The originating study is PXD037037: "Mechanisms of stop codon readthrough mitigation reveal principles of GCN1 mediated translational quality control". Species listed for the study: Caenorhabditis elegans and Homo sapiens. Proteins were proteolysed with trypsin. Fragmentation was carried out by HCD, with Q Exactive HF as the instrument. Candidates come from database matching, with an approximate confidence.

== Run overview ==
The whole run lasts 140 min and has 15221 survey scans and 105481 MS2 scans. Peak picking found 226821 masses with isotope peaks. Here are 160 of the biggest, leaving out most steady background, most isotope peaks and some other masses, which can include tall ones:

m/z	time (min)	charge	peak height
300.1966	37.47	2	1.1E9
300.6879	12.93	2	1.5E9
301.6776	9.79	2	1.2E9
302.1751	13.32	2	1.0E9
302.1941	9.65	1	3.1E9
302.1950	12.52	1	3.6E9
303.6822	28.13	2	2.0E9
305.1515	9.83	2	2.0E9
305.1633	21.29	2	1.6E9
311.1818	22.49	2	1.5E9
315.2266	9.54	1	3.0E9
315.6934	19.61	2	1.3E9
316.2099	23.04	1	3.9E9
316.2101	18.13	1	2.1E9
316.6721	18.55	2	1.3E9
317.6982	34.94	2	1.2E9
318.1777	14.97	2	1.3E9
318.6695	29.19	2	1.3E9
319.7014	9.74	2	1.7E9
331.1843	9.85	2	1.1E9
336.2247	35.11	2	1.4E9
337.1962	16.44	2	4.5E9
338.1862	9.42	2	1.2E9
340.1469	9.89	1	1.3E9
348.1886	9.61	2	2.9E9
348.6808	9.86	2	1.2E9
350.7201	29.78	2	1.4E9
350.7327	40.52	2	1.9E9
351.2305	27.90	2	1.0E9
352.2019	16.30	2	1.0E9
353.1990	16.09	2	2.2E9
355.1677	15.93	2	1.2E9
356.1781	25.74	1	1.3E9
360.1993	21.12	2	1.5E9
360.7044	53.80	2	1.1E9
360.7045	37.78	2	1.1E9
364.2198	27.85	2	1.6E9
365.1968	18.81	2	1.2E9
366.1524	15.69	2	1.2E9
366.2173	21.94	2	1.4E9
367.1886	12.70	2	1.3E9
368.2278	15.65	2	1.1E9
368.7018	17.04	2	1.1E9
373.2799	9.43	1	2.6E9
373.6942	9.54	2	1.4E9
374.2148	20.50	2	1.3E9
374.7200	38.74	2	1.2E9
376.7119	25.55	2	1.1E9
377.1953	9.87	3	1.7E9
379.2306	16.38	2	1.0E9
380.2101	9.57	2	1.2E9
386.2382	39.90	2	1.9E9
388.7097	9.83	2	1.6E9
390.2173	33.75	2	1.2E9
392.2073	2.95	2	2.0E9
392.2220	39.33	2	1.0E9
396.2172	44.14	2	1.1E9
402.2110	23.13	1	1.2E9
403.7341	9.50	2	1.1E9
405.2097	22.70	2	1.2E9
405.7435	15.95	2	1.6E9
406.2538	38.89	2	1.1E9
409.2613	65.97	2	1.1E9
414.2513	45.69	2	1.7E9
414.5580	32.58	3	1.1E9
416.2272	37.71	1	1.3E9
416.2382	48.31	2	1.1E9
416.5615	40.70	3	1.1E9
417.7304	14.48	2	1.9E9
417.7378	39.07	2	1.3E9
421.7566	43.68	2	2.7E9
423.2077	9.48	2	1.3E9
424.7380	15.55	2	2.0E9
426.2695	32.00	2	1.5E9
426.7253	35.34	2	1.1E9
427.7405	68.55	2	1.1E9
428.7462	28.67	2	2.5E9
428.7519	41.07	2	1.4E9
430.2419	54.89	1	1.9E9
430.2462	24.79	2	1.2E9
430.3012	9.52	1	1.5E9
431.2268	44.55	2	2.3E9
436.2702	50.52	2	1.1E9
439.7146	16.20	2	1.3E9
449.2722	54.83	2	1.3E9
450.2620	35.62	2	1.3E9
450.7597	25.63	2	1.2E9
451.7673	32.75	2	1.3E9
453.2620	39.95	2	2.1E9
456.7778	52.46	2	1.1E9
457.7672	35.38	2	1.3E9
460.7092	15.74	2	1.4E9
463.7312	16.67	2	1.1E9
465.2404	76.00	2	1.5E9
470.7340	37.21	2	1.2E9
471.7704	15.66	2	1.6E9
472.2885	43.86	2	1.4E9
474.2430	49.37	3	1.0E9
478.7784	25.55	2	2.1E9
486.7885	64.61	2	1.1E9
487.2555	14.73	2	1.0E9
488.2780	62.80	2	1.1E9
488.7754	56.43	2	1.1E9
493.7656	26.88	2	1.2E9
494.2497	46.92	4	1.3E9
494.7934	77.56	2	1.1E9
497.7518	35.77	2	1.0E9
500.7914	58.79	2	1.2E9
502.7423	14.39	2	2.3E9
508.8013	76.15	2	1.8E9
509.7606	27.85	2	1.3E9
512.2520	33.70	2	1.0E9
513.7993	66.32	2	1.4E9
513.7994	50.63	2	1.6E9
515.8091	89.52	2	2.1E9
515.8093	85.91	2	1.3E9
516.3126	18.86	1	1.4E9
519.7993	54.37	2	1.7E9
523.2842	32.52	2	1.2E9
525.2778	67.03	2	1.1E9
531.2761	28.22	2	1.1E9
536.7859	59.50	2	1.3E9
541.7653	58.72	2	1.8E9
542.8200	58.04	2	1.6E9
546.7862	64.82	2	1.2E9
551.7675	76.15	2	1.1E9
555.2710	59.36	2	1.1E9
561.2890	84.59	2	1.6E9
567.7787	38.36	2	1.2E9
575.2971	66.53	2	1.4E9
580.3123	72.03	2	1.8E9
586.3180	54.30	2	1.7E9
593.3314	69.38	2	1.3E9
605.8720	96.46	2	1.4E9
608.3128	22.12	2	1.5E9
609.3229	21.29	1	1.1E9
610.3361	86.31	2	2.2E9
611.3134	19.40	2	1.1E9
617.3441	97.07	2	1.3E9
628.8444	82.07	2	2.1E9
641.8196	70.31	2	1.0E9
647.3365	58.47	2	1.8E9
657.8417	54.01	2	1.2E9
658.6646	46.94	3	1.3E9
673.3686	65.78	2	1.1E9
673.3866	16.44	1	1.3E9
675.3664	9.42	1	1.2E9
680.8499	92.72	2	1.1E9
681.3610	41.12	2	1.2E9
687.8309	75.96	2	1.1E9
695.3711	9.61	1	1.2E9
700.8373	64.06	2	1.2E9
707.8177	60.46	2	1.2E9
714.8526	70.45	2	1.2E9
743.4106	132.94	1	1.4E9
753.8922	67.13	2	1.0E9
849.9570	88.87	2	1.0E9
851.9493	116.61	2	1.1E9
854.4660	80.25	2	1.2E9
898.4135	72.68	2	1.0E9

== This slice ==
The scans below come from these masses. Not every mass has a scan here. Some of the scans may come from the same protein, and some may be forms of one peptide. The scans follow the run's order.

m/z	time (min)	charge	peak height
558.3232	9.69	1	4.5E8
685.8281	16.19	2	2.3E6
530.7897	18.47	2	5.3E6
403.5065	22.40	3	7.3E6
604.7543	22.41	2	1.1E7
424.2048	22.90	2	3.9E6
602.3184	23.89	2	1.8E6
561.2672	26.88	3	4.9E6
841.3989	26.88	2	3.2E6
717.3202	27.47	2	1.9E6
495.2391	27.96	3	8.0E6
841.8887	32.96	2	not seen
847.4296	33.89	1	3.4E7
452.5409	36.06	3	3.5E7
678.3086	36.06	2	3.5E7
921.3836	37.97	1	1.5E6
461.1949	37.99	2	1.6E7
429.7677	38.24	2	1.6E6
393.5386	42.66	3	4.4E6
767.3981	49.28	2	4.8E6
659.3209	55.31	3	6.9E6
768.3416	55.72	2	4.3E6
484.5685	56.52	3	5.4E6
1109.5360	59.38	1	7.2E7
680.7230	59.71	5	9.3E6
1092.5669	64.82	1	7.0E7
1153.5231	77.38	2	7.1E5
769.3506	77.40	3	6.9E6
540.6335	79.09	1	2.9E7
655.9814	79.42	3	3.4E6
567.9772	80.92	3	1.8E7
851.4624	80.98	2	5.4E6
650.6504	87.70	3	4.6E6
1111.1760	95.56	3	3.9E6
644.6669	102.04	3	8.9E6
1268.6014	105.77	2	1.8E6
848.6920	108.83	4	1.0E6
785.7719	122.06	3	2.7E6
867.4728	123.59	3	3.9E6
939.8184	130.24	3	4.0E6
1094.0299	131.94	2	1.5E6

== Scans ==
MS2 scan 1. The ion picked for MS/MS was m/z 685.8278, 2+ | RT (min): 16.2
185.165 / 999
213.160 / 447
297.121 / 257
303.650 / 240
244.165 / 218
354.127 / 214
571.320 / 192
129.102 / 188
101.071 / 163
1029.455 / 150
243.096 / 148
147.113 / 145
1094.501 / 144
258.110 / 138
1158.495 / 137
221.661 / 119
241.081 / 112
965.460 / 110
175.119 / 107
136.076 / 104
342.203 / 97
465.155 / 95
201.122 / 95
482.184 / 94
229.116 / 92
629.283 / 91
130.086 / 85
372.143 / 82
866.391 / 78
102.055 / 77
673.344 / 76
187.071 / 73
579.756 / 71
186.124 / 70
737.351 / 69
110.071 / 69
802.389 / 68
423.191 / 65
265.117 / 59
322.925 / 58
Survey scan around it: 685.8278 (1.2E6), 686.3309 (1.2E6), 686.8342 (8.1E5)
Peak assignments:
* 147.113 = y1
* 423.191 = y3
* 737.351 = y5
* 866.391 = y6
* 1029.455 = y7
* 1158.495 = y8
* 579.756 = y8 2+
* 629.283 = y9 2+
* 213.160 = b2
* 342.203 = b3
* 129.102 = y1-H2O
* 130.086 = y1-NH3
* 965.460 = y7-CH4SO
* 1094.501 = y8-CH4SO
* 802.389 = b6-NH3
* 185.165 = a2
* 201.122 = internal VE-CO
* 229.116 = internal VE
* 102.055 = Imm-E
* 136.076 = Imm-Y
Peptide call: IVEYEK(cam)EM(ox)EK, medium
From: ATP synthase peripheral stalk subunit d, mitochondrial (ATP5PD, O75947, Homo sapiens), if the peptide is right

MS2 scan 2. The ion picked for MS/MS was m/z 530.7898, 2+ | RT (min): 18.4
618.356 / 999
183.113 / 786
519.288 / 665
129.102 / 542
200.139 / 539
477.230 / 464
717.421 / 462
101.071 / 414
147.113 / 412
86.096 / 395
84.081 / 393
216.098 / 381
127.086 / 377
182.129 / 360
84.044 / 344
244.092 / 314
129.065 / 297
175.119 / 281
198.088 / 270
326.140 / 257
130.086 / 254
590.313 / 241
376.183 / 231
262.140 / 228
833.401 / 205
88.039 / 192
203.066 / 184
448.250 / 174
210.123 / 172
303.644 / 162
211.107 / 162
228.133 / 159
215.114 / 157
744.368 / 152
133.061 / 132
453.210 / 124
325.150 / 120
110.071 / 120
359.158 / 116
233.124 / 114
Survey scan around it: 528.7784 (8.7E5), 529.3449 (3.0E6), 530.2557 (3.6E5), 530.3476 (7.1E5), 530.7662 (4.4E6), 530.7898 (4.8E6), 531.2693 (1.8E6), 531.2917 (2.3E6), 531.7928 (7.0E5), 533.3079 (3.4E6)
Peak assignments:
* 175.119 = y1
* 448.250 = y4
* 519.288 = y5
* 618.356 = y6
* 717.421 = y7
* 129.065 = b2
* 216.098 = b3
* 198.088 = b3-H2O
* 101.071 = a2
* 84.044 = Imm-Q-NH3
Peptide call: AGSQVVATTAR, high
From: FUN14 domain-containing protein 2 (FUNDC2, Q9BWH2, Homo sapiens)
Probably mixed in: QVDQLTNDK (2+, m/z 530.77): y1 147.113, b2 228.133, y2 262.140, y3 376.183, y4 477.230, y5 590.313, y7 833.401

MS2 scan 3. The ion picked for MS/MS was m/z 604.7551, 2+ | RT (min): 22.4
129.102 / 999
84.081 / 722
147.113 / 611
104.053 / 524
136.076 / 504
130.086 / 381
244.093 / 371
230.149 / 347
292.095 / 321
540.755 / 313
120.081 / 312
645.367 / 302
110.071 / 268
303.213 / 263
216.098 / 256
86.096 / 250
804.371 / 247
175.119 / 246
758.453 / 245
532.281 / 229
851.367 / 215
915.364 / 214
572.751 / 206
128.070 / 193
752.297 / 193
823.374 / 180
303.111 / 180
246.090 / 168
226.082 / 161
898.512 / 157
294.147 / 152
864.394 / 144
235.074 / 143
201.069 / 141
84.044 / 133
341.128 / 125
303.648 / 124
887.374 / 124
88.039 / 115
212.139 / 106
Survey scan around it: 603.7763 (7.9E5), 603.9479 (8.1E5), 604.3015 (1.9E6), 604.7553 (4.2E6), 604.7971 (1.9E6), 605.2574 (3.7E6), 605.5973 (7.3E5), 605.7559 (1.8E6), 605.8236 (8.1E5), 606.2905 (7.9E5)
Peak assignments:
* 147.113 = y1
* 294.147 = y2
* 752.297 = b6
* 915.364 = b7
* 129.102 = y1-H2O
* 130.086 = y1-NH3
* 230.149 = y2-CH4SO
* 851.367 = b7-CH4SO
* 88.039 = a1
* 887.374 = a7
* 84.044 = Imm-E-H2O
* 84.081 = Imm-K-NH3
* 104.053 = Imm-M
* 120.081 = Imm-F
* 136.076 = Imm-Y
Peptide call: DREM(ox)FGYM(ox)K, fairly high
From: NADH dehydrogenase [ubiquinone] 1 subunit C2 (NDUFC2, O95298, Homo sapiens) (or a close relative)
Probably mixed in: MNGM(ox)LLNDRK (2+, m/z 604.30): b2 246.090, b3 303.111, y2 303.213, y4 532.281, y5 645.367, y6 758.453

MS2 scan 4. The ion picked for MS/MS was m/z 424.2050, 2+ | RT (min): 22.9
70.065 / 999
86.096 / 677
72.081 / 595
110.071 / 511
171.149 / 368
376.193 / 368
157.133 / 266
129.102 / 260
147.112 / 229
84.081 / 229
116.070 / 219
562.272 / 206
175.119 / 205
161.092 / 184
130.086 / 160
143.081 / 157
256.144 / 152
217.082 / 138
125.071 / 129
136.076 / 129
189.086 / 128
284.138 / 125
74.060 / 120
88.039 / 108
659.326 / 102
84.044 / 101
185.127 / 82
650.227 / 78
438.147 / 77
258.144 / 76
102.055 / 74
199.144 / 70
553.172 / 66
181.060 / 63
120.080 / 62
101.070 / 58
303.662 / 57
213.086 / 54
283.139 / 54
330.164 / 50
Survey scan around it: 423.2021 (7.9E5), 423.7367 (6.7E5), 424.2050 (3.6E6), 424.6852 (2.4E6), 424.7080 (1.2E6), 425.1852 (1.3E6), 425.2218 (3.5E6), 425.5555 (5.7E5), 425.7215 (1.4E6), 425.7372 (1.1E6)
Peak assignments:
* 175.119 = y1
* 376.193 = y4
* 562.272 = y5
* 659.326 = y6
* 330.164 = y6 2+
* 189.086 = b2
* 161.092 = a2
* 258.144 = a3
* 70.065 = Imm-P
* 74.060 = Imm-T
Peptide call: STPWGGSR, high
From: Nucleoporin NUP42 (NUP42, O15504, Homo sapiens)

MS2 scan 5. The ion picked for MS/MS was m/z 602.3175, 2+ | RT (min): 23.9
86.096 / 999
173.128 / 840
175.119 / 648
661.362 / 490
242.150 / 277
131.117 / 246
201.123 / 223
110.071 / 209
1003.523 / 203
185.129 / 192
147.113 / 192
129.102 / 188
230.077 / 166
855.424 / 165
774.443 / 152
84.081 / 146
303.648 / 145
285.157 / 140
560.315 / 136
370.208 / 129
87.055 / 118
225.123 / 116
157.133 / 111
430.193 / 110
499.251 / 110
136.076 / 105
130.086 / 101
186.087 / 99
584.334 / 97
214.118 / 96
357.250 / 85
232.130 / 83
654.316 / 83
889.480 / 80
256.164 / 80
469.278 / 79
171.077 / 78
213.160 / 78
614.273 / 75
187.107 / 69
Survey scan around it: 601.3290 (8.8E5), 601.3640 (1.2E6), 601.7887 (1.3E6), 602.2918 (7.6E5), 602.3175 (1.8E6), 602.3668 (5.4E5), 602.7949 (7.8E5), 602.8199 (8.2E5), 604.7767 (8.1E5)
Peak assignments:
* 175.119 = y1
* 560.315 = y4
* 661.362 = y5
* 774.443 = y6
* 889.480 = y7
* 1003.523 = y8
* 201.123 = b2
* 430.193 = b4
* 173.128 = a2
* 230.077 = internal ND
* 86.096 = Imm-L/I
* 87.055 = Imm-N
Peptide call: SLNDITAK(cam)ER, medium
From: ATP synthase peripheral stalk subunit OSCP, mitochondrial (ATP5PO, P48047, Homo sapiens), if the peptide is right

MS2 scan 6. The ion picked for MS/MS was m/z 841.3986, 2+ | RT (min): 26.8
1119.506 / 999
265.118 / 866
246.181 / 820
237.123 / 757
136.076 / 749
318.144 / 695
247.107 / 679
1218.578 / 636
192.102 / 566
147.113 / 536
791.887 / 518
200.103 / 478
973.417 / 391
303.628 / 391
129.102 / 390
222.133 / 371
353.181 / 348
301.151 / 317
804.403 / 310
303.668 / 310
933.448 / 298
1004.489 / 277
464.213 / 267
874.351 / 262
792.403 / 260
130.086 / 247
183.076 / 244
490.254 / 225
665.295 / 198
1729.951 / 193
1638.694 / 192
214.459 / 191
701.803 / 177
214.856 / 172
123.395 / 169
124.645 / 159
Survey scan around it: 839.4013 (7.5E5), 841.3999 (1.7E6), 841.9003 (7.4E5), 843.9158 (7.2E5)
Peak assignments:
* 147.113 = y1
* 246.181 = y2
* 490.254 = y4
* 804.403 = y6
* 933.448 = y7
* 1004.489 = y8
* 1119.506 = y9
* 1218.578 = y10
* 265.118 = b2
* 464.213 = b4
* 129.102 = y1-H2O
* 130.086 = y1-NH3
* 247.107 = b2-H2O
* 318.144 = b3-H2O
* 237.123 = a2
* 200.103 = internal AQ
* 301.151 = internal TAQ
* 136.076 = Imm-Y
Peptide call: YTAQVDAEEK(cam)EDVK, medium
From: ATP synthase peripheral stalk subunit d, mitochondrial (ATP5PD, O75947, Homo sapiens), if the peptide is right

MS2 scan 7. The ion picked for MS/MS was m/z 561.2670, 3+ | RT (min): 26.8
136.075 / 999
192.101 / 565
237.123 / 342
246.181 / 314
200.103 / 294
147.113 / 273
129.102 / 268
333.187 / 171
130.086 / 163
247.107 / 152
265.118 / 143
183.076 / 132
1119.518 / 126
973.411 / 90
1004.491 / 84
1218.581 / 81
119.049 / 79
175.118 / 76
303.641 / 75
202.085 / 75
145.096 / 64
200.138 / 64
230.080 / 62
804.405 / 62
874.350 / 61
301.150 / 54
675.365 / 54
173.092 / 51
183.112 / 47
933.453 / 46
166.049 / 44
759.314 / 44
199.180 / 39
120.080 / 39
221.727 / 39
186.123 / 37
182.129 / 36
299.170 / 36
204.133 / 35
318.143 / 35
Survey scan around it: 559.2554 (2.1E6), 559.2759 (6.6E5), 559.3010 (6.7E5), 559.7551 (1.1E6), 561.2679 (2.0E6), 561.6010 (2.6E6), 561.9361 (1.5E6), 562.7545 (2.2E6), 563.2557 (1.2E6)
Peak assignments:
* 147.113 = y1
* 246.181 = y2
* 675.365 = y5
* 804.405 = y6
* 933.453 = y7
* 1004.491 = y8
* 1119.518 = y9
* 1218.581 = y10
* 265.118 = b2
* 129.102 = y1-H2O
* 130.086 = y1-NH3
* 247.107 = b2-H2O
* 318.143 = b3-H2O
* 237.123 = a2
* 145.096 = internal TA-CO
* 173.092 = internal TA
* 200.103 = internal AQ
* 299.170 = internal AQV
* 301.150 = internal TAQ
* 136.075 = Imm-Y
Peptide call: YTAQVDAEEK(cam)EDVK, medium
From: ATP synthase peripheral stalk subunit d, mitochondrial (ATP5PD, O75947, Homo sapiens), if the peptide is right

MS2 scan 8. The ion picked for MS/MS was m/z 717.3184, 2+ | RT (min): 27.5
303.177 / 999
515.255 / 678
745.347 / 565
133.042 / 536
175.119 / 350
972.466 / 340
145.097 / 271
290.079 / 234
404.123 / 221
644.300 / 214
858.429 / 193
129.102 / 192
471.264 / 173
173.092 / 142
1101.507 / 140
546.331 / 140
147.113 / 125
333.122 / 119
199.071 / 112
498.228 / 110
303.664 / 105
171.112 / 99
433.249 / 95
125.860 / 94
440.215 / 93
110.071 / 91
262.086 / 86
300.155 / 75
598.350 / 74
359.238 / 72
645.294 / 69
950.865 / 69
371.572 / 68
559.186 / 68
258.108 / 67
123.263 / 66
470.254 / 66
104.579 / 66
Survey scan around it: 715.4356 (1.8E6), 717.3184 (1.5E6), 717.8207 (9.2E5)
Peak assignments:
* 175.119 = y1
* 303.177 = y2
* 515.255 = y4
* 644.300 = y5
* 745.347 = y6
* 858.429 = y7
* 972.466 = y8
* 1101.507 = y9
* 173.092 = b2
* 333.122 = b3
* 498.228 = y4-NH3
* 559.186 = b5-NH3
* 145.097 = a2
* 262.086 = internal C(cam)E-CO
* 290.079 = internal C(cam)E
* 404.123 = internal C(cam)EN
* 133.042 = Imm-C(cam)
Peptide call: TAC(cam)ENLTEPDQR, high
From: DNA topoisomerase 3-alpha (TOP3A, Q13472, Homo sapiens)

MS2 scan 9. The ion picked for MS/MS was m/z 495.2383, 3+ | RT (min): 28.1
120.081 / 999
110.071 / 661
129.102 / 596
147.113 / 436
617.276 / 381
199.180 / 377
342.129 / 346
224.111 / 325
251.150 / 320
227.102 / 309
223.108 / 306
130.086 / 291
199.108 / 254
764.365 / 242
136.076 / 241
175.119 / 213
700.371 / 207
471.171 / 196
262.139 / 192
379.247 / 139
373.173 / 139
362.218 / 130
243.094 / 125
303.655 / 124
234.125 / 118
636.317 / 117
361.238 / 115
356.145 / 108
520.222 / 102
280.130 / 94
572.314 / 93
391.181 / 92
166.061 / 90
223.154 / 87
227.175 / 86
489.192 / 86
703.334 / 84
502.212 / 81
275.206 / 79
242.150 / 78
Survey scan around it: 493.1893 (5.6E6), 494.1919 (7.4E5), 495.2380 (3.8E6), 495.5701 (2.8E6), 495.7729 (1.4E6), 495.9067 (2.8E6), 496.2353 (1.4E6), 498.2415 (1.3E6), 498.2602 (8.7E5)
Peak assignments:
* 147.113 = y1
* 262.139 = y2
* 391.181 = y3
* 520.222 = y4
* 617.276 = y5
* 379.247 = b3
* 129.102 = y1-H2O
* 130.086 = y1-NH3
* 373.173 = y3-H2O
* 502.212 = y4-H2O
* 361.238 = b3-H2O
* 362.218 = b3-NH3
* 703.334 = b6-NH3
* 199.108 = internal PE-CO
* 223.154 = internal LH-CO
* 227.102 = internal PE
* 251.150 = internal LH
* 342.129 = internal PED
* 356.145 = internal PEE
* 471.171 = internal PEED
* 110.071 = Imm-H
* 120.081 = Imm-F
Peptide call: KLHPEDFPEEDK, high
From: NADH dehydrogenase [ubiquinone] 1 subunit C2 (NDUFC2, O95298, Homo sapiens)

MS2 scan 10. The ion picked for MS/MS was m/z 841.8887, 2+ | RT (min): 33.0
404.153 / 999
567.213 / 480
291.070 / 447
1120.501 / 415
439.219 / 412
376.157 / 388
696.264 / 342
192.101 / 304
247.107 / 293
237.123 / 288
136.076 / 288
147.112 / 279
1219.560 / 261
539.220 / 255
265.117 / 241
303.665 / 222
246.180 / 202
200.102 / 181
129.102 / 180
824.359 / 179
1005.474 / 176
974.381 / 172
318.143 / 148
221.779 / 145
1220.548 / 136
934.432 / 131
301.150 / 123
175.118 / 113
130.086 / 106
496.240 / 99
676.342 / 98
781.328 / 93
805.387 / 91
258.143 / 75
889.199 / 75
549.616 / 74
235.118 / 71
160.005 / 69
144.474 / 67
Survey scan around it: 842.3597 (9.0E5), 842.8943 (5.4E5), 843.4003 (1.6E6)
Peak assignments:
* 147.112 = y1
* 246.180 = y2
* 676.342 = y5
* 805.387 = y6
* 934.432 = y7
* 1005.474 = y8
* 1120.501 = y9
* 1219.560 = y10
* 265.117 = b2
* 129.102 = y1-H2O
* 130.086 = y1-NH3
* 247.107 = b2-H2O
* 318.143 = b3-H2O
* 237.123 = a2
* 301.150 = internal TAQ
* 136.076 = Imm-Y
Peptide call: YTAQVDAEEK(cm)EDVK, medium
From: ATP synthase peripheral stalk subunit d, mitochondrial (ATP5PD, O75947, Homo sapiens), if the peptide is right

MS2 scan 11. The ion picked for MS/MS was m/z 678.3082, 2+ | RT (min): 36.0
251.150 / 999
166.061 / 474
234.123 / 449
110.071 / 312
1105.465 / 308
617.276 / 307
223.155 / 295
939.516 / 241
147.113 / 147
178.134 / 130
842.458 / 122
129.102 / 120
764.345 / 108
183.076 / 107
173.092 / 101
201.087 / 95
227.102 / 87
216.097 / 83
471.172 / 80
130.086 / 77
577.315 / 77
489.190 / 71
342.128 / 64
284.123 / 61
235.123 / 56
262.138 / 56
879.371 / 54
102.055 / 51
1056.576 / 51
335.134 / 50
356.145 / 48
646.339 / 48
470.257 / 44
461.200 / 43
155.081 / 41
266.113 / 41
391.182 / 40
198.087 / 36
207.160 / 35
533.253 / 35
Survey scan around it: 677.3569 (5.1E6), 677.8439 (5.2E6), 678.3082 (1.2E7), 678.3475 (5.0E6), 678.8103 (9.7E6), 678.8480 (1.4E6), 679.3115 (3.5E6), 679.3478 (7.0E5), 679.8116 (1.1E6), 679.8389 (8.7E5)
Relative to scan 9, the neutral mass is about 128.09 Da lighter. Recurring here: that scan's y1, y2, y3 and y5. Shifted by that mass: that scan's b3 to 251.150 (b2 here).
Peak assignments:
* 147.113 = y1
* 262.138 = y2
* 391.182 = y3
* 617.276 = y5
* 764.345 = y6
* 879.371 = y7
* 1105.465 = y9
* 251.150 = b2
* 129.102 = y1-H2O
* 130.086 = y1-NH3
* 223.155 = a2
* 227.102 = internal PE
* 342.128 = internal PED
* 356.145 = internal PEE
* 471.172 = internal PEED
* 102.055 = Imm-E
* 110.071 = Imm-H
Peptide call: LHPEDFPEEDK, high
From: NADH dehydrogenase [ubiquinone] 1 subunit C2 (NDUFC2, O95298, Homo sapiens)

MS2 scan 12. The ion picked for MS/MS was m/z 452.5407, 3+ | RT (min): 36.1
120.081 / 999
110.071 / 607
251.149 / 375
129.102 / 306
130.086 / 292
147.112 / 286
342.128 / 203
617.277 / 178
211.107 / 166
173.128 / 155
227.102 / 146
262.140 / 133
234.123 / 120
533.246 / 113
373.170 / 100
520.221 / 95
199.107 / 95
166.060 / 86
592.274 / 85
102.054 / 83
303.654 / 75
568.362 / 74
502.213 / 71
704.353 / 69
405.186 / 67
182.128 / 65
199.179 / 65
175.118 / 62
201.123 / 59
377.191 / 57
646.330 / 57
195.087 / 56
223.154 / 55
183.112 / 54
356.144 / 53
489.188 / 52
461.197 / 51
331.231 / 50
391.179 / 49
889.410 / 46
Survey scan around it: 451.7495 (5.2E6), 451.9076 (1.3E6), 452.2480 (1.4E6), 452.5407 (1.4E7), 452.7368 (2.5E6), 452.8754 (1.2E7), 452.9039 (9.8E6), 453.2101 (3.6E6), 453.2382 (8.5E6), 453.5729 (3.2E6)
The same neutral mass as scan 11, in a different charge state and at about the same time. Shared peaks include that scan's b2, y1, y2, y3 and y5.
Peak assignments:
* 147.112 = y1
* 262.140 = y2
* 391.179 = y3
* 520.221 = y4
* 617.277 = y5
* 251.149 = b2
* 592.274 = b5
* 129.102 = y1-H2O
* 130.086 = y1-NH3
* 373.170 = y3-H2O
* 502.213 = y4-H2O
* 223.154 = a2
* 199.107 = internal PE-CO
* 227.102 = internal PE
* 342.128 = internal PED
* 356.144 = internal PEE
* 102.054 = Imm-E
* 110.071 = Imm-H
* 120.081 = Imm-F
Peptide call: LHPEDFPEEDK, high
From: NADH dehydrogenase [ubiquinone] 1 subunit C2 (NDUFC2, O95298, Homo sapiens)

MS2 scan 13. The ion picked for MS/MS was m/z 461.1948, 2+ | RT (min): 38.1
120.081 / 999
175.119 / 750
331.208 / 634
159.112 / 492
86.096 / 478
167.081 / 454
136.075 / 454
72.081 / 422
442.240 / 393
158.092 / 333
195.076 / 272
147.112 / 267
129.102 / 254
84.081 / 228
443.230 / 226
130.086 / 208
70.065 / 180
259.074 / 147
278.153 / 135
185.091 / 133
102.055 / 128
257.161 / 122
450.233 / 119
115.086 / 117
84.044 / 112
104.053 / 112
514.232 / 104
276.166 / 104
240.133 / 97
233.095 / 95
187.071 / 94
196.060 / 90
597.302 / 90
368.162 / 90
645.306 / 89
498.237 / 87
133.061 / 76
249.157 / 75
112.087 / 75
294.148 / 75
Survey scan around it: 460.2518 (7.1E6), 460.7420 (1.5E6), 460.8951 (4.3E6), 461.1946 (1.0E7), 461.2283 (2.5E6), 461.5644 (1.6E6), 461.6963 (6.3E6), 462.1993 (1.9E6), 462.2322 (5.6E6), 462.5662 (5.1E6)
Peak assignments:
* 147.112 = y1
* 278.153 = y2
* 498.237 = y4
* 645.306 = y5
* 129.102 = y1-H2O
* 130.086 = y1-NH3
* 259.074 = b2-H2O
* 102.055 = a1
* 368.162 = internal FGY
* 84.044 = Imm-E-H2O
* 84.081 = Imm-K-NH3
* 104.053 = Imm-M
* 120.081 = Imm-F
* 136.075 = Imm-Y
Peptide call: EM(ox)FGYMK, high
From: NADH dehydrogenase [ubiquinone] 1 subunit C2 (NDUFC2, O95298, Homo sapiens) (or a close relative)

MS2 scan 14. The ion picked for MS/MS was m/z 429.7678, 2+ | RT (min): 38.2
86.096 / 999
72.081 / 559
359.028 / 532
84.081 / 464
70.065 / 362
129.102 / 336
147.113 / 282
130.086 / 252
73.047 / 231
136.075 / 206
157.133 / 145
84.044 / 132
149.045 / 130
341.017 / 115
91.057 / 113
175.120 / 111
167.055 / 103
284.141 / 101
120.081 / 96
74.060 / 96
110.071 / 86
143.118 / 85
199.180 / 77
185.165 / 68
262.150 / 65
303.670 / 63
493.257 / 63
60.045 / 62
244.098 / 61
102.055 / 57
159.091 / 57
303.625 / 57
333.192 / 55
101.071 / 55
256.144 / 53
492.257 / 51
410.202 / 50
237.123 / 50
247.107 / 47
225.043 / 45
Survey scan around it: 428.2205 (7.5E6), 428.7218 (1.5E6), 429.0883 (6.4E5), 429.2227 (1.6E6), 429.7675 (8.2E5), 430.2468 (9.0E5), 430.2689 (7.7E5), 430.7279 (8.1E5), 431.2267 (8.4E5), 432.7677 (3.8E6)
Peak assignments: -
Peptide call: no confident match

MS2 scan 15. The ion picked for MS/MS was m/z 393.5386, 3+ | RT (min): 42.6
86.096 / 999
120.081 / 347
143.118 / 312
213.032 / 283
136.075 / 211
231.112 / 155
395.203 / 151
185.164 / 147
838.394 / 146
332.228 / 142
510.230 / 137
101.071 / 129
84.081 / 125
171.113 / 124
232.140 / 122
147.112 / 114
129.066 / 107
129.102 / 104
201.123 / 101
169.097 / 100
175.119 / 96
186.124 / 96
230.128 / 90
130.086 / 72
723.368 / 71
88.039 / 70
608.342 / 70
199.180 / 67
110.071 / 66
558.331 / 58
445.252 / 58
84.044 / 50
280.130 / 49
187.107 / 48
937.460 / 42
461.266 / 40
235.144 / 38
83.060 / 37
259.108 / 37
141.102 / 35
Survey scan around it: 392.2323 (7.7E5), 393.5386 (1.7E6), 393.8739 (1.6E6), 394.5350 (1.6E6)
Peak assignments:
* 147.112 = y1
* 332.228 = y2
* 461.266 = y3
* 608.342 = y4
* 723.368 = y5
* 838.394 = y6
* 937.460 = y7
* 129.066 = b2
* 129.102 = y1-H2O
* 130.086 = y1-NH3
* 101.071 = a2
* 143.118 = internal GL-CO
* 171.113 = internal GL
* 84.044 = Imm-E-H2O
* 84.081 = Imm-K-NH3
* 86.096 = Imm-L/I
* 88.039 = Imm-D
* 120.081 = Imm-F
Peptide call: AGLVDDFEK(cam)K, medium
From: ATP synthase peripheral stalk subunit d, mitochondrial (ATP5PD, O75947, Homo sapiens), if the peptide is right

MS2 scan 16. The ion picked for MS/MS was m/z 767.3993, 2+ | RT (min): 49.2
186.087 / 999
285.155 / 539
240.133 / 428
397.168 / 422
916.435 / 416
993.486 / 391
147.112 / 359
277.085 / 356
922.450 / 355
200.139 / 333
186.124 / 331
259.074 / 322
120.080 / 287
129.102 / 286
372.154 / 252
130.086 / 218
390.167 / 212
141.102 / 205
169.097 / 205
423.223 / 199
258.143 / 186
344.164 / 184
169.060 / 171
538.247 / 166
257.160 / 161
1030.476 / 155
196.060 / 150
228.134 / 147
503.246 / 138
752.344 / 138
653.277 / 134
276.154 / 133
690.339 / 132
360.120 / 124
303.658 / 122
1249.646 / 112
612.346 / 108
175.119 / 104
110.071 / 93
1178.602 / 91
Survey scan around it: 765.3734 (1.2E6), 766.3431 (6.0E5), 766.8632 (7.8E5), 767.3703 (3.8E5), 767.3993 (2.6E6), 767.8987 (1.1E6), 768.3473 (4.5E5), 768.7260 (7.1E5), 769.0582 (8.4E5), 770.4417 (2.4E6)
Peak assignments:
* 147.112 = y1
* 276.154 = y2
* 423.223 = y3
* 538.247 = y4
* 653.277 = y5
* 752.344 = y6
* 922.450 = y8
* 993.486 = y9
* 1178.602 = y10
* 1249.646 = y11
* 186.087 = b2
* 285.155 = b3
* 612.346 = b6
* 129.102 = y1-H2O
* 130.086 = y1-NH3
* 258.143 = y2-H2O
* 169.060 = b2-NH3
* 257.160 = a3
* 120.080 = Imm-F
Peptide call: ANVAK(cam)AGLVDDFEK, fairly high
From: ATP synthase peripheral stalk subunit d, mitochondrial (ATP5PD, O75947, Homo sapiens)

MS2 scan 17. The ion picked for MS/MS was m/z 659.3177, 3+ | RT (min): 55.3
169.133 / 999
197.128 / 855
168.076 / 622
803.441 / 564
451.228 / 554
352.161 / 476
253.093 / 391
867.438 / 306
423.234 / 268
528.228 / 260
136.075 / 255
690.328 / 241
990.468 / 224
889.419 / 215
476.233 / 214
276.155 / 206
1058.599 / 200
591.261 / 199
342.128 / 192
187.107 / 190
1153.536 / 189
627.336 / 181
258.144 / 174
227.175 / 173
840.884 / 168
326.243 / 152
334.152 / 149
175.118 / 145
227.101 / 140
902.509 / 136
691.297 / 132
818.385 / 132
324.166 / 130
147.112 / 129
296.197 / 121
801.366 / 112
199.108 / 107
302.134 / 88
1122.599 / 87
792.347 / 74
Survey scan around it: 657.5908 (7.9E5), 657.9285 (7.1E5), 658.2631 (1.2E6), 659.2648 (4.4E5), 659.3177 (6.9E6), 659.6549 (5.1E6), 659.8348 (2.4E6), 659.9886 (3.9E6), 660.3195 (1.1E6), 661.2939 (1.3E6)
Peak assignments:
* 147.112 = y1
* 276.155 = y2
* 476.233 = y4
* 591.261 = y5
* 690.328 = y6
* 818.385 = y7
* 889.419 = y8
* 990.468 = y9
* 1153.536 = y10
* 792.347 = y13 2+
* 840.884 = y14 2+
* 197.128 = b2
* 296.197 = b3
* 258.144 = y2-H2O
* 801.366 = y7-NH3
* 169.133 = a2
* 199.108 = internal PE-CO
* 227.101 = internal PE
* 302.134 = internal DK(cm)
* 342.128 = internal PED
* 528.228 = internal PEDK(cm)
* 136.075 = Imm-Y
Peptide call: VPVPEDK(cm)YTAQVDAEEK, medium
From: ATP synthase peripheral stalk subunit d, mitochondrial (ATP5PD, O75947, Homo sapiens), if the peptide is right

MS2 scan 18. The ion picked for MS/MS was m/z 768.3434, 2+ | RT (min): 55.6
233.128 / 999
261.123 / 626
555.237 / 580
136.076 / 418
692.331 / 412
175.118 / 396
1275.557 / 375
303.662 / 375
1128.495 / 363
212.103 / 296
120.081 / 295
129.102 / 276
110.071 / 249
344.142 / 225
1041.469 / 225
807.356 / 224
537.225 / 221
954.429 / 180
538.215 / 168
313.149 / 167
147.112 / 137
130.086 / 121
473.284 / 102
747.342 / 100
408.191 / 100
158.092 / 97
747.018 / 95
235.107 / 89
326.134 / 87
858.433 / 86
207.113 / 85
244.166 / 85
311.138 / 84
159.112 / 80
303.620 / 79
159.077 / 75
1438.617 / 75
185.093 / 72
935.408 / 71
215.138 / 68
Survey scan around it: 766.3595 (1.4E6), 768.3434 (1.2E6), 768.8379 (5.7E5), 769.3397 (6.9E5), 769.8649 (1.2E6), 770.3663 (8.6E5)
Peak assignments:
* 175.118 = y1
* 692.331 = y7
* 807.356 = y8
* 954.429 = y9
* 1041.469 = y10
* 1128.495 = y11
* 1275.557 = y12
* 1438.617 = y13
* 261.123 = b2
* 408.191 = b3
* 158.092 = y1-NH3
* 233.128 = a2
* 159.077 = internal AS
* 207.113 = internal FS-CO
* 235.107 = internal FS
* 311.138 = internal YF
* 120.081 = Imm-F
* 136.076 = Imm-Y
Peptide call: PYFSSFDSGASTNR, high
From: Nucleoporin NUP42 (NUP42, O15504, Homo sapiens)

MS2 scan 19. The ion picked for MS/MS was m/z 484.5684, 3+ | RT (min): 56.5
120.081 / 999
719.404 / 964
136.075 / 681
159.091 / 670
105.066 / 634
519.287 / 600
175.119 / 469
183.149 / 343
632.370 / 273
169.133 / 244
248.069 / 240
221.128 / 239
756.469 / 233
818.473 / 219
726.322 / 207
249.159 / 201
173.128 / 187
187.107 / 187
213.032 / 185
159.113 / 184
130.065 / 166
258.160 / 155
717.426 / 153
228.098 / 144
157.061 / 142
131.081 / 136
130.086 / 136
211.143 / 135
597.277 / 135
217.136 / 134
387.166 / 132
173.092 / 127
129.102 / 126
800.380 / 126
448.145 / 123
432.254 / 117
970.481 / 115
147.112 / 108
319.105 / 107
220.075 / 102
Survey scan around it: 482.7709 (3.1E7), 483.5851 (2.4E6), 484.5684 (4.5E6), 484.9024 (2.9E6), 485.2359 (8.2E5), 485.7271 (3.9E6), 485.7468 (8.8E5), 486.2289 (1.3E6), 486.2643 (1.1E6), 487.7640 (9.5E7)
Peak assignments:
* 175.119 = y1
* 432.254 = y3
* 519.287 = y4
* 632.370 = y5
* 719.404 = y6
* 818.473 = y7
* 248.069 = b2
* 319.105 = b3
* 448.145 = b4
* 220.075 = a2
* 387.166 = internal AEW
* 159.091 = Imm-W
Peptide call: SC(cam)AEWVSLSK(cm)AR, medium
From: ATP synthase peripheral stalk subunit d, mitochondrial (ATP5PD, O75947, Homo sapiens), if the peptide is right

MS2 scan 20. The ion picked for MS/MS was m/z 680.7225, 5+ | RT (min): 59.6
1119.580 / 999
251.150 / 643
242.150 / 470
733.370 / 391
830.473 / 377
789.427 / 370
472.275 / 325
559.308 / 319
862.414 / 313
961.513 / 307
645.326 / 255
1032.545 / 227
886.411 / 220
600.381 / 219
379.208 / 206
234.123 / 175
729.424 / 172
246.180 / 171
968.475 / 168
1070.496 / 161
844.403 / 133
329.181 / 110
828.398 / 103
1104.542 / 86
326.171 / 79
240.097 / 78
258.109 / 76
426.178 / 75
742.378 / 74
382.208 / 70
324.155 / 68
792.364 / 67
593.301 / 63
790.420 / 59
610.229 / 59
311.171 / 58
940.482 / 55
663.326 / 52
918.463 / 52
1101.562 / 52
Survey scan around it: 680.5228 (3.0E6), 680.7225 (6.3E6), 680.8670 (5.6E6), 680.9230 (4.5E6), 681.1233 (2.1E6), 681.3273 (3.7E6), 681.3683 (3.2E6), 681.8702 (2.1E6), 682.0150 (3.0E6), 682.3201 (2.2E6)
Peak assignments: -
Peptide call: unassigned
Several fragments fit a peptide of similar m/z: LQSAMTEGGVVLR (2+, m/z 680.87): b2 242.150, b3 329.181, y6 600.381, y7 729.424, y8 830.473, y9 961.513, y10 1032.545, y11 1119.580

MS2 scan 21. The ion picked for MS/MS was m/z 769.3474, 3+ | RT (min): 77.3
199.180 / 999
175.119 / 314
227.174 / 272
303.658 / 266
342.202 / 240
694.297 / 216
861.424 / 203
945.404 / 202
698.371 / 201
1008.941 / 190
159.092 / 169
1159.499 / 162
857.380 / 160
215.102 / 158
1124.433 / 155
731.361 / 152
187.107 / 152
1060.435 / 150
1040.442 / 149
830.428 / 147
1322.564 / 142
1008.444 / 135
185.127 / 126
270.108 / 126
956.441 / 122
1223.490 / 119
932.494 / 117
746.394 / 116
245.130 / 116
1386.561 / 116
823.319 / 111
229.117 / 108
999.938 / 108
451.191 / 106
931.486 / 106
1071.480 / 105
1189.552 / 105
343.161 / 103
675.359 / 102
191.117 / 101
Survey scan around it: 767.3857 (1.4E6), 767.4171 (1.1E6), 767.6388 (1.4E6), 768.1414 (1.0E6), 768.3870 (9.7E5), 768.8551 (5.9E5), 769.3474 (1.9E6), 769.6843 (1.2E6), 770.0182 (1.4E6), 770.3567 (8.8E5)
Peak assignments:
* 175.119 = y1
* 451.191 = y3
* 823.319 = y6
* 1124.433 = y8
* 1223.490 = y9
* 1386.561 = y10
* 1040.442 = y16 2+
* 227.174 = b2
* 342.202 = b3
* 945.404 = y7-CH4SO
* 1060.435 = y8-CH4SO
* 1159.499 = y9-CH4SO
* 1322.564 = y10-CH4SO
* 1008.444 = y16-CH4SO 2+
* 199.180 = a2
* 343.161 = internal VQD
* 159.092 = Imm-W
* 1008.941 = y16-CH4SO 2+ iso1
Peptide call: IIDVVQDHYVDWEQDM(ox)ER, fairly high
From: LEM domain-containing protein 2 (LEMD2, Q8NC56, Homo sapiens)

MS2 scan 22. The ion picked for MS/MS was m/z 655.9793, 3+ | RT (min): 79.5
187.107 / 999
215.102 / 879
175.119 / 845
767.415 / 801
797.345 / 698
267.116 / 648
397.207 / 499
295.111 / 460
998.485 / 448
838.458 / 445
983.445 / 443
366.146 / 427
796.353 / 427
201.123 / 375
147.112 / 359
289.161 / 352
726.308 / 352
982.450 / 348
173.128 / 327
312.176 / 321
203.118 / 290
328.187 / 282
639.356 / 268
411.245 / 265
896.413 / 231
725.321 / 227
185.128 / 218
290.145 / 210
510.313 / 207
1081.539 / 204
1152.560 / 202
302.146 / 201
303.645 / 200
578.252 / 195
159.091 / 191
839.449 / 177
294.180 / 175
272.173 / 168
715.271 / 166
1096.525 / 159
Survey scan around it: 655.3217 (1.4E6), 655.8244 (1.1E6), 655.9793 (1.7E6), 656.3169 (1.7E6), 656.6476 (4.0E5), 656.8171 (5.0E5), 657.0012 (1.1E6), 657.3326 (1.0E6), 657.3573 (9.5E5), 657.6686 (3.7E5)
Peak assignments:
* 175.119 = y1
* 312.176 = y2
* 411.245 = y3
* 510.313 = y4
* 639.356 = y5
* 767.415 = y7
* 838.458 = y8
* 998.485 = y9
* 295.111 = b2
* 366.146 = b3
* 896.413 = b17 2+
* 1152.560 = y11-CH4SO
* 267.116 = a2
* 328.187 = internal EVV
Peptide call: M(ox)FAASLLAM(ox)C(cam)AGAEVVHR, high
From: Ubiquinol-cytochrome c reductase complex assembly factor 6 (UQCC6, Q69YU5, Homo sapiens)

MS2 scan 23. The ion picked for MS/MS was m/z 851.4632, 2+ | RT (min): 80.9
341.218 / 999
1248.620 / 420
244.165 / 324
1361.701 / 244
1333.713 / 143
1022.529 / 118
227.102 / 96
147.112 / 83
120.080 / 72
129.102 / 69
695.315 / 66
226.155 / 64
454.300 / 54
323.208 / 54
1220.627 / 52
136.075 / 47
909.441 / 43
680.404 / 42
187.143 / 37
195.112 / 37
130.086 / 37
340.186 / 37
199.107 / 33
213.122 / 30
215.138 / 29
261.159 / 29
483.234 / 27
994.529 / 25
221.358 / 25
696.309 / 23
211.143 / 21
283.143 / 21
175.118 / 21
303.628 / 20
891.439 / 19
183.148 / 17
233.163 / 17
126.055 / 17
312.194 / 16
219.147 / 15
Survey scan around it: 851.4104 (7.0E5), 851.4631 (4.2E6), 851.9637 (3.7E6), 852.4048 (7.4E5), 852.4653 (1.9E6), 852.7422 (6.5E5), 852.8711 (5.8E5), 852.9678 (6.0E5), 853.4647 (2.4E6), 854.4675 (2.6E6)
Peak assignments:
* 147.112 = y1
* 244.165 = y2
* 341.218 = y3
* 454.300 = y4
* 680.404 = y6
* 483.234 = b3
* 695.315 = b5
* 909.441 = b7
* 1022.529 = b8
* 1248.620 = b10
* 1361.701 = b11
* 129.102 = y1-H2O
* 130.086 = y1-NH3
* 226.155 = y2-H2O
* 323.208 = y3-H2O
* 891.439 = b7-H2O
* 994.529 = a8
* 1220.627 = a10
* 1333.713 = a11
* 183.148 = internal IP-CO
* 187.143 = internal LT-CO
* 195.112 = internal PP
* 199.107 = internal PE-CO
* 211.143 = internal IP
* 215.138 = internal LT
* 227.102 = internal PE
* 340.186 = internal IPE
* 136.075 = Imm-Y
Peptide call: YYRPDLTIPEIPPK, high
From: Ubiquinol-cytochrome c reductase complex assembly factor 6 (UQCC6, Q69YU5, Homo sapiens)

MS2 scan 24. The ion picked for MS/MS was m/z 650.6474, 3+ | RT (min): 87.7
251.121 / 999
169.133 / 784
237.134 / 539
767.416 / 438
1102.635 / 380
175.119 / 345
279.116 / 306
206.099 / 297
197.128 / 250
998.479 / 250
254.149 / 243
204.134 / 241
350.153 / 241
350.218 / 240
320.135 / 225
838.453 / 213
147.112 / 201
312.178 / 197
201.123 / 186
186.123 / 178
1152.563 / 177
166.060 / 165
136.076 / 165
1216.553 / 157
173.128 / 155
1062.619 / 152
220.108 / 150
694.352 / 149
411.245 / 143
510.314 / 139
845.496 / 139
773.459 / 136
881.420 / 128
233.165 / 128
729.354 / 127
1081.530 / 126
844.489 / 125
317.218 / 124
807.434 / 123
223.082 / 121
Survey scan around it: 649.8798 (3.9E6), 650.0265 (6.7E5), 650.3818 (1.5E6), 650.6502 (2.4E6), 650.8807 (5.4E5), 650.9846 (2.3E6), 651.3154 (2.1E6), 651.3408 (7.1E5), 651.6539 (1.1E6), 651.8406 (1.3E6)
Relative to scan 22, the neutral mass is about 16.00 Da lighter. The peaks in common include scan 22's y1, y2, y3, y4, y7, y8 and y9. Shifted by that mass: scan 22's b2 to 279.116, b3 to 350.153.
Peak assignments:
* 175.119 = y1
* 312.178 = y2
* 411.245 = y3
* 510.314 = y4
* 767.416 = y7
* 838.453 = y8
* 998.479 = y9
* 1216.553 = y11
* 279.116 = b2
* 350.153 = b3
* 1152.563 = y11-CH4SO
* 251.121 = a2
Peptide call: MFAASLLAM(ox)C(cam)AGAEVVHR, high
From: Ubiquinol-cytochrome c reductase complex assembly factor 6 (UQCC6, Q69YU5, Homo sapiens)

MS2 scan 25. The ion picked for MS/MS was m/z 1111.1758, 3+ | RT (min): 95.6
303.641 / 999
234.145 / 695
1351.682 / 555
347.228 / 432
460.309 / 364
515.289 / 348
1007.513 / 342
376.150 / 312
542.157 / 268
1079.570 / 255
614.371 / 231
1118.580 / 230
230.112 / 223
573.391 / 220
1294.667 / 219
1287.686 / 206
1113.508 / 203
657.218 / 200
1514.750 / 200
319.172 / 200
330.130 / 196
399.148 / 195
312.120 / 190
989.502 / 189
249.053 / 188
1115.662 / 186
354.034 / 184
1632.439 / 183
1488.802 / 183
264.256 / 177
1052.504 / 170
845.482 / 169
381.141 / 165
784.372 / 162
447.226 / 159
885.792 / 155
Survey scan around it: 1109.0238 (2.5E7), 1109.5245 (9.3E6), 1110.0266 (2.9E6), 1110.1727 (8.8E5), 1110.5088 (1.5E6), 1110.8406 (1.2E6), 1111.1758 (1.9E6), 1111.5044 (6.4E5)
Peak assignments:
* 234.145 = y2
* 347.228 = y3
* 460.309 = y4
* 573.391 = y5
* 330.130 = b3
* 845.482 = y8-NH3
* 312.120 = b3-H2O
* 399.148 = b4-H2O
Peptide call: EAESC(cam)DC(cam)LQGFQMTHSLGGGTGSGMGTLLISK at M+2, low
From: Tubulin beta-4 chain (tbb-4, P41937, Caenorhabditis elegans), if the peptide is right

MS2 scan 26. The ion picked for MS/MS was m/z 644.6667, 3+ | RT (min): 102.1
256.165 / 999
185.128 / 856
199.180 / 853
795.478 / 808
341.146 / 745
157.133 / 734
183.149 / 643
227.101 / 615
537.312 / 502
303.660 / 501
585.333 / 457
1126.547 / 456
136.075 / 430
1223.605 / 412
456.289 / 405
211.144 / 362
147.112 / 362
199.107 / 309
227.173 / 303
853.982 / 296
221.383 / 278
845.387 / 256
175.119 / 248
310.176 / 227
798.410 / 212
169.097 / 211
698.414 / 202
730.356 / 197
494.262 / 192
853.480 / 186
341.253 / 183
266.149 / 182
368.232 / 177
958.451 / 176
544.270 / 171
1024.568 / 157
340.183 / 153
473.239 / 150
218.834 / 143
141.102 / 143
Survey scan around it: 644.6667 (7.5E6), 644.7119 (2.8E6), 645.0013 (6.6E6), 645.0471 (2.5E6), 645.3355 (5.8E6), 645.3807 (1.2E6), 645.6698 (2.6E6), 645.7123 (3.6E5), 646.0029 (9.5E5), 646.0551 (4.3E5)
Peak assignments:
* 147.112 = y1
* 310.176 = y2
* 473.239 = y3
* 544.270 = y4
* 730.356 = y5
* 845.387 = y6
* 958.451 = y7
* 1126.547 = y9
* 1223.605 = y10
* 185.128 = b2
* 256.165 = b3
* 157.133 = a2
* 266.149 = internal PPA
* 340.183 = internal LPE
* 341.146 = internal PEN
* 494.262 = internal PPAID
* 136.075 = Imm-Y
Peptide call: LAALPENPPAIDWAYYK, high
From: ATP synthase peripheral stalk subunit d, mitochondrial (ATP5PD, O75947, Homo sapiens)

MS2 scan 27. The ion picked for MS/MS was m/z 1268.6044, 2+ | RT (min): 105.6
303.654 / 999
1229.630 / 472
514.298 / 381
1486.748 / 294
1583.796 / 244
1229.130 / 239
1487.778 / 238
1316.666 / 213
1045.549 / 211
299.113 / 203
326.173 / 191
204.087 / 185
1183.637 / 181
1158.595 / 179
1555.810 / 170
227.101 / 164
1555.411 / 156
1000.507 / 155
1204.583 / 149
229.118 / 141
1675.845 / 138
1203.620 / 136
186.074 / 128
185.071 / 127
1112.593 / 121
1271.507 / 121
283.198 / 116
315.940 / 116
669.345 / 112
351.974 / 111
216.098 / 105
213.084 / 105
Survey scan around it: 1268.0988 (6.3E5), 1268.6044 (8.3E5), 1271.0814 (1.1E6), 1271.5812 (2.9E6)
Peak assignments: -
Peptide call: no reliable match

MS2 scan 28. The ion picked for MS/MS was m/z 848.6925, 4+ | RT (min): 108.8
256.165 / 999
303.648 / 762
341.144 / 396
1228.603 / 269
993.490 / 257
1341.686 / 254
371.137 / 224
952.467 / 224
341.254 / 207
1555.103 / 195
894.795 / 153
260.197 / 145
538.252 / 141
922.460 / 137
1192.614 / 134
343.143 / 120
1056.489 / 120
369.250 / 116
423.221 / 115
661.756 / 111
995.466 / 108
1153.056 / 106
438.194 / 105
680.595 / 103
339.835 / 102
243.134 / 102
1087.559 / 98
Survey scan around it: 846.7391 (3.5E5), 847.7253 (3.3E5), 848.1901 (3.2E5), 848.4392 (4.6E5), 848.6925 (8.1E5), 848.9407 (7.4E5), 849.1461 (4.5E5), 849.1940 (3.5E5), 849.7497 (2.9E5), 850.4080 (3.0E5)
Peak assignments:
* 423.221 = y3
* 538.252 = y4
* 922.460 = y8
* 993.490 = y9
* 1192.614 = y11
* 256.165 = b3
* 369.250 = b4
* 341.254 = a4
* 341.144 = internal PEN
Peptide call: LAALPENPPAIDWAYYKANVAKAGLVDDFEK at M+2, low
From: ATP synthase peripheral stalk subunit d, mitochondrial (ATP5PD, O75947, Homo sapiens), if the peptide is right

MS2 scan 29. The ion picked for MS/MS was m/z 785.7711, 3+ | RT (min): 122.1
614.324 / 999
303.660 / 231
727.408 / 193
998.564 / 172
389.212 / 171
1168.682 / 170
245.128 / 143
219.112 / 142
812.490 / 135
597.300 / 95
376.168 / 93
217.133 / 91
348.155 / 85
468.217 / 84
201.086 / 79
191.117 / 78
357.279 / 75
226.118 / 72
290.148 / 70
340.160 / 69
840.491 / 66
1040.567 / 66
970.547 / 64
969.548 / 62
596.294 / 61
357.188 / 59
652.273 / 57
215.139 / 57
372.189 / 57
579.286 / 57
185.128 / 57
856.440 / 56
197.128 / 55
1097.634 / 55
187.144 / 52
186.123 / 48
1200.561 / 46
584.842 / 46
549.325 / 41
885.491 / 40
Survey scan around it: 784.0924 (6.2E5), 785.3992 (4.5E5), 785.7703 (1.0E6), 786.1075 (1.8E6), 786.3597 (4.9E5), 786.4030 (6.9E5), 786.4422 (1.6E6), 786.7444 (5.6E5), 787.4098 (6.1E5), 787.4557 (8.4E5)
Peak assignments:
* 389.212 = y3
* 614.324 = y5
* 727.408 = y6
* 840.491 = y7
* 969.548 = y8
* 1040.567 = y9
* 185.128 = b2
* 812.490 = b7
* 998.564 = b8
* 1097.634 = b9
* 549.325 = b9 2+
* 1168.682 = b10
* 584.842 = b10 2+
* 372.189 = y3-NH3
* 597.300 = y5-NH3
* 187.144 = internal TI-CO
* 191.117 = internal AF-CO
* 197.128 = internal TI-H2O
* 201.086 = internal AE
* 215.139 = internal TI
* 219.112 = internal AF
* 226.118 = internal PQ
* 290.148 = internal AFA
* 340.160 = internal PQN
* 348.155 = internal FAE
* 357.188 = internal WVA
* 468.217 = internal PQNQ
* 970.547 = y8 iso1
Peptide call: LALK(cam)TIDWVAFAEIIPQNQK, medium
From: ATP synthase peripheral stalk subunit d, mitochondrial (ATP5PD, O75947, Homo sapiens), if the peptide is right

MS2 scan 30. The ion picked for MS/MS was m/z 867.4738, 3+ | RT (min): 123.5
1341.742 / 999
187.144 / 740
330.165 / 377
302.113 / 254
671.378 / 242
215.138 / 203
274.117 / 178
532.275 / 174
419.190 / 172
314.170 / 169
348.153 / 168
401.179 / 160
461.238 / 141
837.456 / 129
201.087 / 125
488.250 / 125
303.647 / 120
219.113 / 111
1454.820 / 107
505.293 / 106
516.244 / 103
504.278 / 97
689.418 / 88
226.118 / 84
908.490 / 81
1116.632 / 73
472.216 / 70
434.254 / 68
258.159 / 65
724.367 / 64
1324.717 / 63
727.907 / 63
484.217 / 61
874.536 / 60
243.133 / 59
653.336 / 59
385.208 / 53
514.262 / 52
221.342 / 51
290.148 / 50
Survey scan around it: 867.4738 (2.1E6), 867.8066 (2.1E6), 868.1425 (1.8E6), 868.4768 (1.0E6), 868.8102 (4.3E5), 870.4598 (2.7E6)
Peak assignments:
* 434.254 = y4
* 505.293 = y5
* 689.418 = y7
* 874.536 = y8
* 1116.632 = y10
* 1341.742 = y12
* 671.378 = y12 2+
* 1454.820 = y13
* 727.907 = y13 2+
* 215.138 = b2
* 330.165 = b3
* 516.244 = b4
* 1324.717 = y12-NH3
* 187.144 = a2
* 488.250 = a4
* 201.087 = internal AE
* 219.113 = internal AF
* 226.118 = internal PQ
* 243.133 = internal EI
* 274.117 = internal DW-CO
* 290.148 = internal AFA
* 302.113 = internal DW
* 314.170 = internal AEI
* 348.153 = internal FAE
* 401.179 = internal DWV
* 419.190 = internal AFAE
* 461.238 = internal FAEI
* 472.216 = internal DWVA
* 514.262 = internal IDWV
* 653.336 = internal PQNQK(cam)
* 724.367 = internal PQNQK(cam)A
Peptide call: TIDWVAFAEIIPQNQK(cam)AIASSLK, low
From: ATP synthase peripheral stalk subunit d, mitochondrial (ATP5PD, O75947, Homo sapiens), if the peptide is right

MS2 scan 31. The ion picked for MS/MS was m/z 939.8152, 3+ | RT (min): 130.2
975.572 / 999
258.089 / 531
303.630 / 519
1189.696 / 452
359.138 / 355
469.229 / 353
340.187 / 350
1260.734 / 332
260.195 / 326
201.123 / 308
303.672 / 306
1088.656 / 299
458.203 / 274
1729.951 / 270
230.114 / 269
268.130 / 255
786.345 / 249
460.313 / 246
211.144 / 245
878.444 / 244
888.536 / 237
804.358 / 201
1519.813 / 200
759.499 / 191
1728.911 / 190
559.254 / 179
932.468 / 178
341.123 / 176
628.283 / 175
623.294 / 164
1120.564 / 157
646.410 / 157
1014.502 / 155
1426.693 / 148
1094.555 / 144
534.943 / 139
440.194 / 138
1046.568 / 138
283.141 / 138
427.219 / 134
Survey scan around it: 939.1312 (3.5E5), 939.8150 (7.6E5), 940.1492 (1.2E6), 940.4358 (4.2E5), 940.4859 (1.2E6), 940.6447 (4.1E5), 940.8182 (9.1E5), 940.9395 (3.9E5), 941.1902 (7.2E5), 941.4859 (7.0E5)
Peak assignments:
* 260.195 = y2
* 460.313 = y4
* 646.410 = y5
* 759.499 = y6
* 888.536 = y7
* 975.572 = y8
* 1088.656 = y9
* 1189.696 = y10
* 1260.734 = y11
* 268.130 = b3-H2O
* 340.187 = internal PLE
* 341.123 = internal PC(cam)T-H2O
* 359.138 = internal PC(cam)T
* 427.219 = internal SPLE
* 458.203 = internal VPC(cam)T
* 469.229 = internal PLEE
* 559.254 = internal PC(cam)TVT
Peptide call: GEVPC(cam)TVTSASPLEEATLSELK(cm)TVLK, low
From: ATP synthase peripheral stalk subunit OSCP, mitochondrial (ATP5PO, P48047, Homo sapiens), if the peptide is right

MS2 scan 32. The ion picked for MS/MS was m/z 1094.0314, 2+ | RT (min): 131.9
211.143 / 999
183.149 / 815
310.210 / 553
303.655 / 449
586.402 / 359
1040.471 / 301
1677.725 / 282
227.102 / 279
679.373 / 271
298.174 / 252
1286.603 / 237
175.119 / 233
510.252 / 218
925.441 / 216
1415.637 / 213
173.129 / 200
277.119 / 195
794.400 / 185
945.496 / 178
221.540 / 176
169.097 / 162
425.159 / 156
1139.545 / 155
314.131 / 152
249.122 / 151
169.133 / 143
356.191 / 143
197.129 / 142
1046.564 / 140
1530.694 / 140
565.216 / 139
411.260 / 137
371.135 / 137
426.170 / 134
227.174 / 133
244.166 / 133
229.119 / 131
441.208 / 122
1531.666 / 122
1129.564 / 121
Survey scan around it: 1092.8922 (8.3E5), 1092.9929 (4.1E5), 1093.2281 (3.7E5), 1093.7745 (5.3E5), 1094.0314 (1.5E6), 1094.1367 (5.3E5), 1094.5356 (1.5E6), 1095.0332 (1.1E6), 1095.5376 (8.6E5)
Peak assignments:
* 679.373 = y7
* 794.400 = y8
* 925.441 = y9
* 1040.471 = y10
* 1139.545 = y11
* 1286.603 = y12
* 1415.637 = y13
* 1530.694 = y14
* 1677.725 = y15
* 298.174 = b3
* 411.260 = b4
* 173.129 = a2
* 310.210 = internal PIV
Peptide call: SLPIVFDEFVDMDFGTGAVK, high
From: Valine--tRNA ligase (VARS1, P26640, Homo sapiens)

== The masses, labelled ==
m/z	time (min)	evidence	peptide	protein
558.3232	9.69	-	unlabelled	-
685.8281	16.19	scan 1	IVEYEK(cam)EM(ox)EK (uncertain)	ATP5PD, if the peptide is right
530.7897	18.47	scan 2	AGSQVVATTAR	FUNDC2
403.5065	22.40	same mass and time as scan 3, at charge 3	DREM(ox)FGYM(ox)K	NDUFC2 (or a close relative)
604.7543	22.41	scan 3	DREM(ox)FGYM(ox)K	NDUFC2 (or a close relative)
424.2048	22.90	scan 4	STPWGGSR	NUP42
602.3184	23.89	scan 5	SLNDITAK(cam)ER (uncertain)	ATP5PO, if the peptide is right
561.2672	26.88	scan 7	YTAQVDAEEK(cam)EDVK (uncertain)	ATP5PD, if the peptide is right
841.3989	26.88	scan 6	YTAQVDAEEK(cam)EDVK (uncertain)	ATP5PD, if the peptide is right
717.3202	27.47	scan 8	TAC(cam)ENLTEPDQR	TOP3A
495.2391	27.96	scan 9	KLHPEDFPEEDK	NDUFC2
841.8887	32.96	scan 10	YTAQVDAEEK(cm)EDVK (uncertain)	ATP5PD, if the peptide is right
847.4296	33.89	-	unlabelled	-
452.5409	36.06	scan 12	LHPEDFPEEDK	NDUFC2
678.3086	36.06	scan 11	LHPEDFPEEDK	NDUFC2
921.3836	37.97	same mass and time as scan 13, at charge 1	EM(ox)FGYMK	NDUFC2 (or a close relative)
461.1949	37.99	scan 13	EM(ox)FGYMK	NDUFC2 (or a close relative)
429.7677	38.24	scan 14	unlabelled	-
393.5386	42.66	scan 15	AGLVDDFEK(cam)K (uncertain)	ATP5PD, if the peptide is right
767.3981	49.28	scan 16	ANVAK(cam)AGLVDDFEK	ATP5PD
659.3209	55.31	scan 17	VPVPEDK(cm)YTAQVDAEEK (uncertain)	ATP5PD, if the peptide is right
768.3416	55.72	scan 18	PYFSSFDSGASTNR	NUP42
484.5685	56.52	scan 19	SC(cam)AEWVSLSK(cm)AR (uncertain)	ATP5PD, if the peptide is right
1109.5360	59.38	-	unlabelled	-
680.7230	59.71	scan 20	unlabelled	-
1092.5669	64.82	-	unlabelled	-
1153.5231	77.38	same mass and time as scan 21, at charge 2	IIDVVQDHYVDWEQDM(ox)ER	LEMD2
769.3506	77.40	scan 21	IIDVVQDHYVDWEQDM(ox)ER	LEMD2
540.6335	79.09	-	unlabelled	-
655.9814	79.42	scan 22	M(ox)FAASLLAM(ox)C(cam)AGAEVVHR	UQCC6
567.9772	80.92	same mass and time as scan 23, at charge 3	YYRPDLTIPEIPPK	UQCC6
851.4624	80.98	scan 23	YYRPDLTIPEIPPK	UQCC6
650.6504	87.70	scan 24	MFAASLLAM(ox)C(cam)AGAEVVHR	UQCC6
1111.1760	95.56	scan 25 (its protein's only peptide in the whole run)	EAESC(cam)DC(cam)LQGFQMTHSLGGGTGSGMGTLLISK at M+2 (uncertain)	tbb-4, if the peptide is right (rests on one peptide)
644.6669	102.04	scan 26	LAALPENPPAIDWAYYK	ATP5PD
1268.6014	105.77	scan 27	unlabelled	-
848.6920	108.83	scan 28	LAALPENPPAIDWAYYKANVAKAGLVDDFEK at M+2 (uncertain)	ATP5PD, if the peptide is right
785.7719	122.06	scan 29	LALK(cam)TIDWVAFAEIIPQNQK (uncertain)	ATP5PD, if the peptide is right
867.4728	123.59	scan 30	TIDWVAFAEIIPQNQK(cam)AIASSLK (only a guess)	ATP5PD, if the peptide is right
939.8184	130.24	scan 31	GEVPC(cam)TVTSASPLEEATLSELK(cm)TVLK (only a guess)	ATP5PO, if the peptide is right
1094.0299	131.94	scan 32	SLPIVFDEFVDMDFGTGAVK	VARS1

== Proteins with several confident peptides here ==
- Scans 3, 9, 11, 12 and 13: 4 peptides of NADH dehydrogenase [ubiquinone] 1 subunit C2 (NDUFC2, O95298, Homo sapiens). These scans cover residues 86-105 of its 119 residues. 2 of the peptides could also come from a close relative.
- Scans 4 and 18: 2 peptides of Nucleoporin NUP42 (NUP42, O15504, Homo sapiens). These scans cover residues 66-73 and 78-91 of its 423 residues.
- Scans 16 and 26: 2 peptides of ATP synthase peripheral stalk subunit d, mitochondrial (ATP5PD, O75947, Homo sapiens). These scans cover residues 42-72 of its 161 residues. Scans 1, 6, 7, 10, 15, 17, 19, 28, 29 and 30 may belong here too.
- Scans 22, 23 and 24: 2 peptides of Ubiquinol-cytochrome c reductase complex assembly factor 6 (UQCC6, Q69YU5, Homo sapiens). These scans cover residues 13-44 of its 71 residues.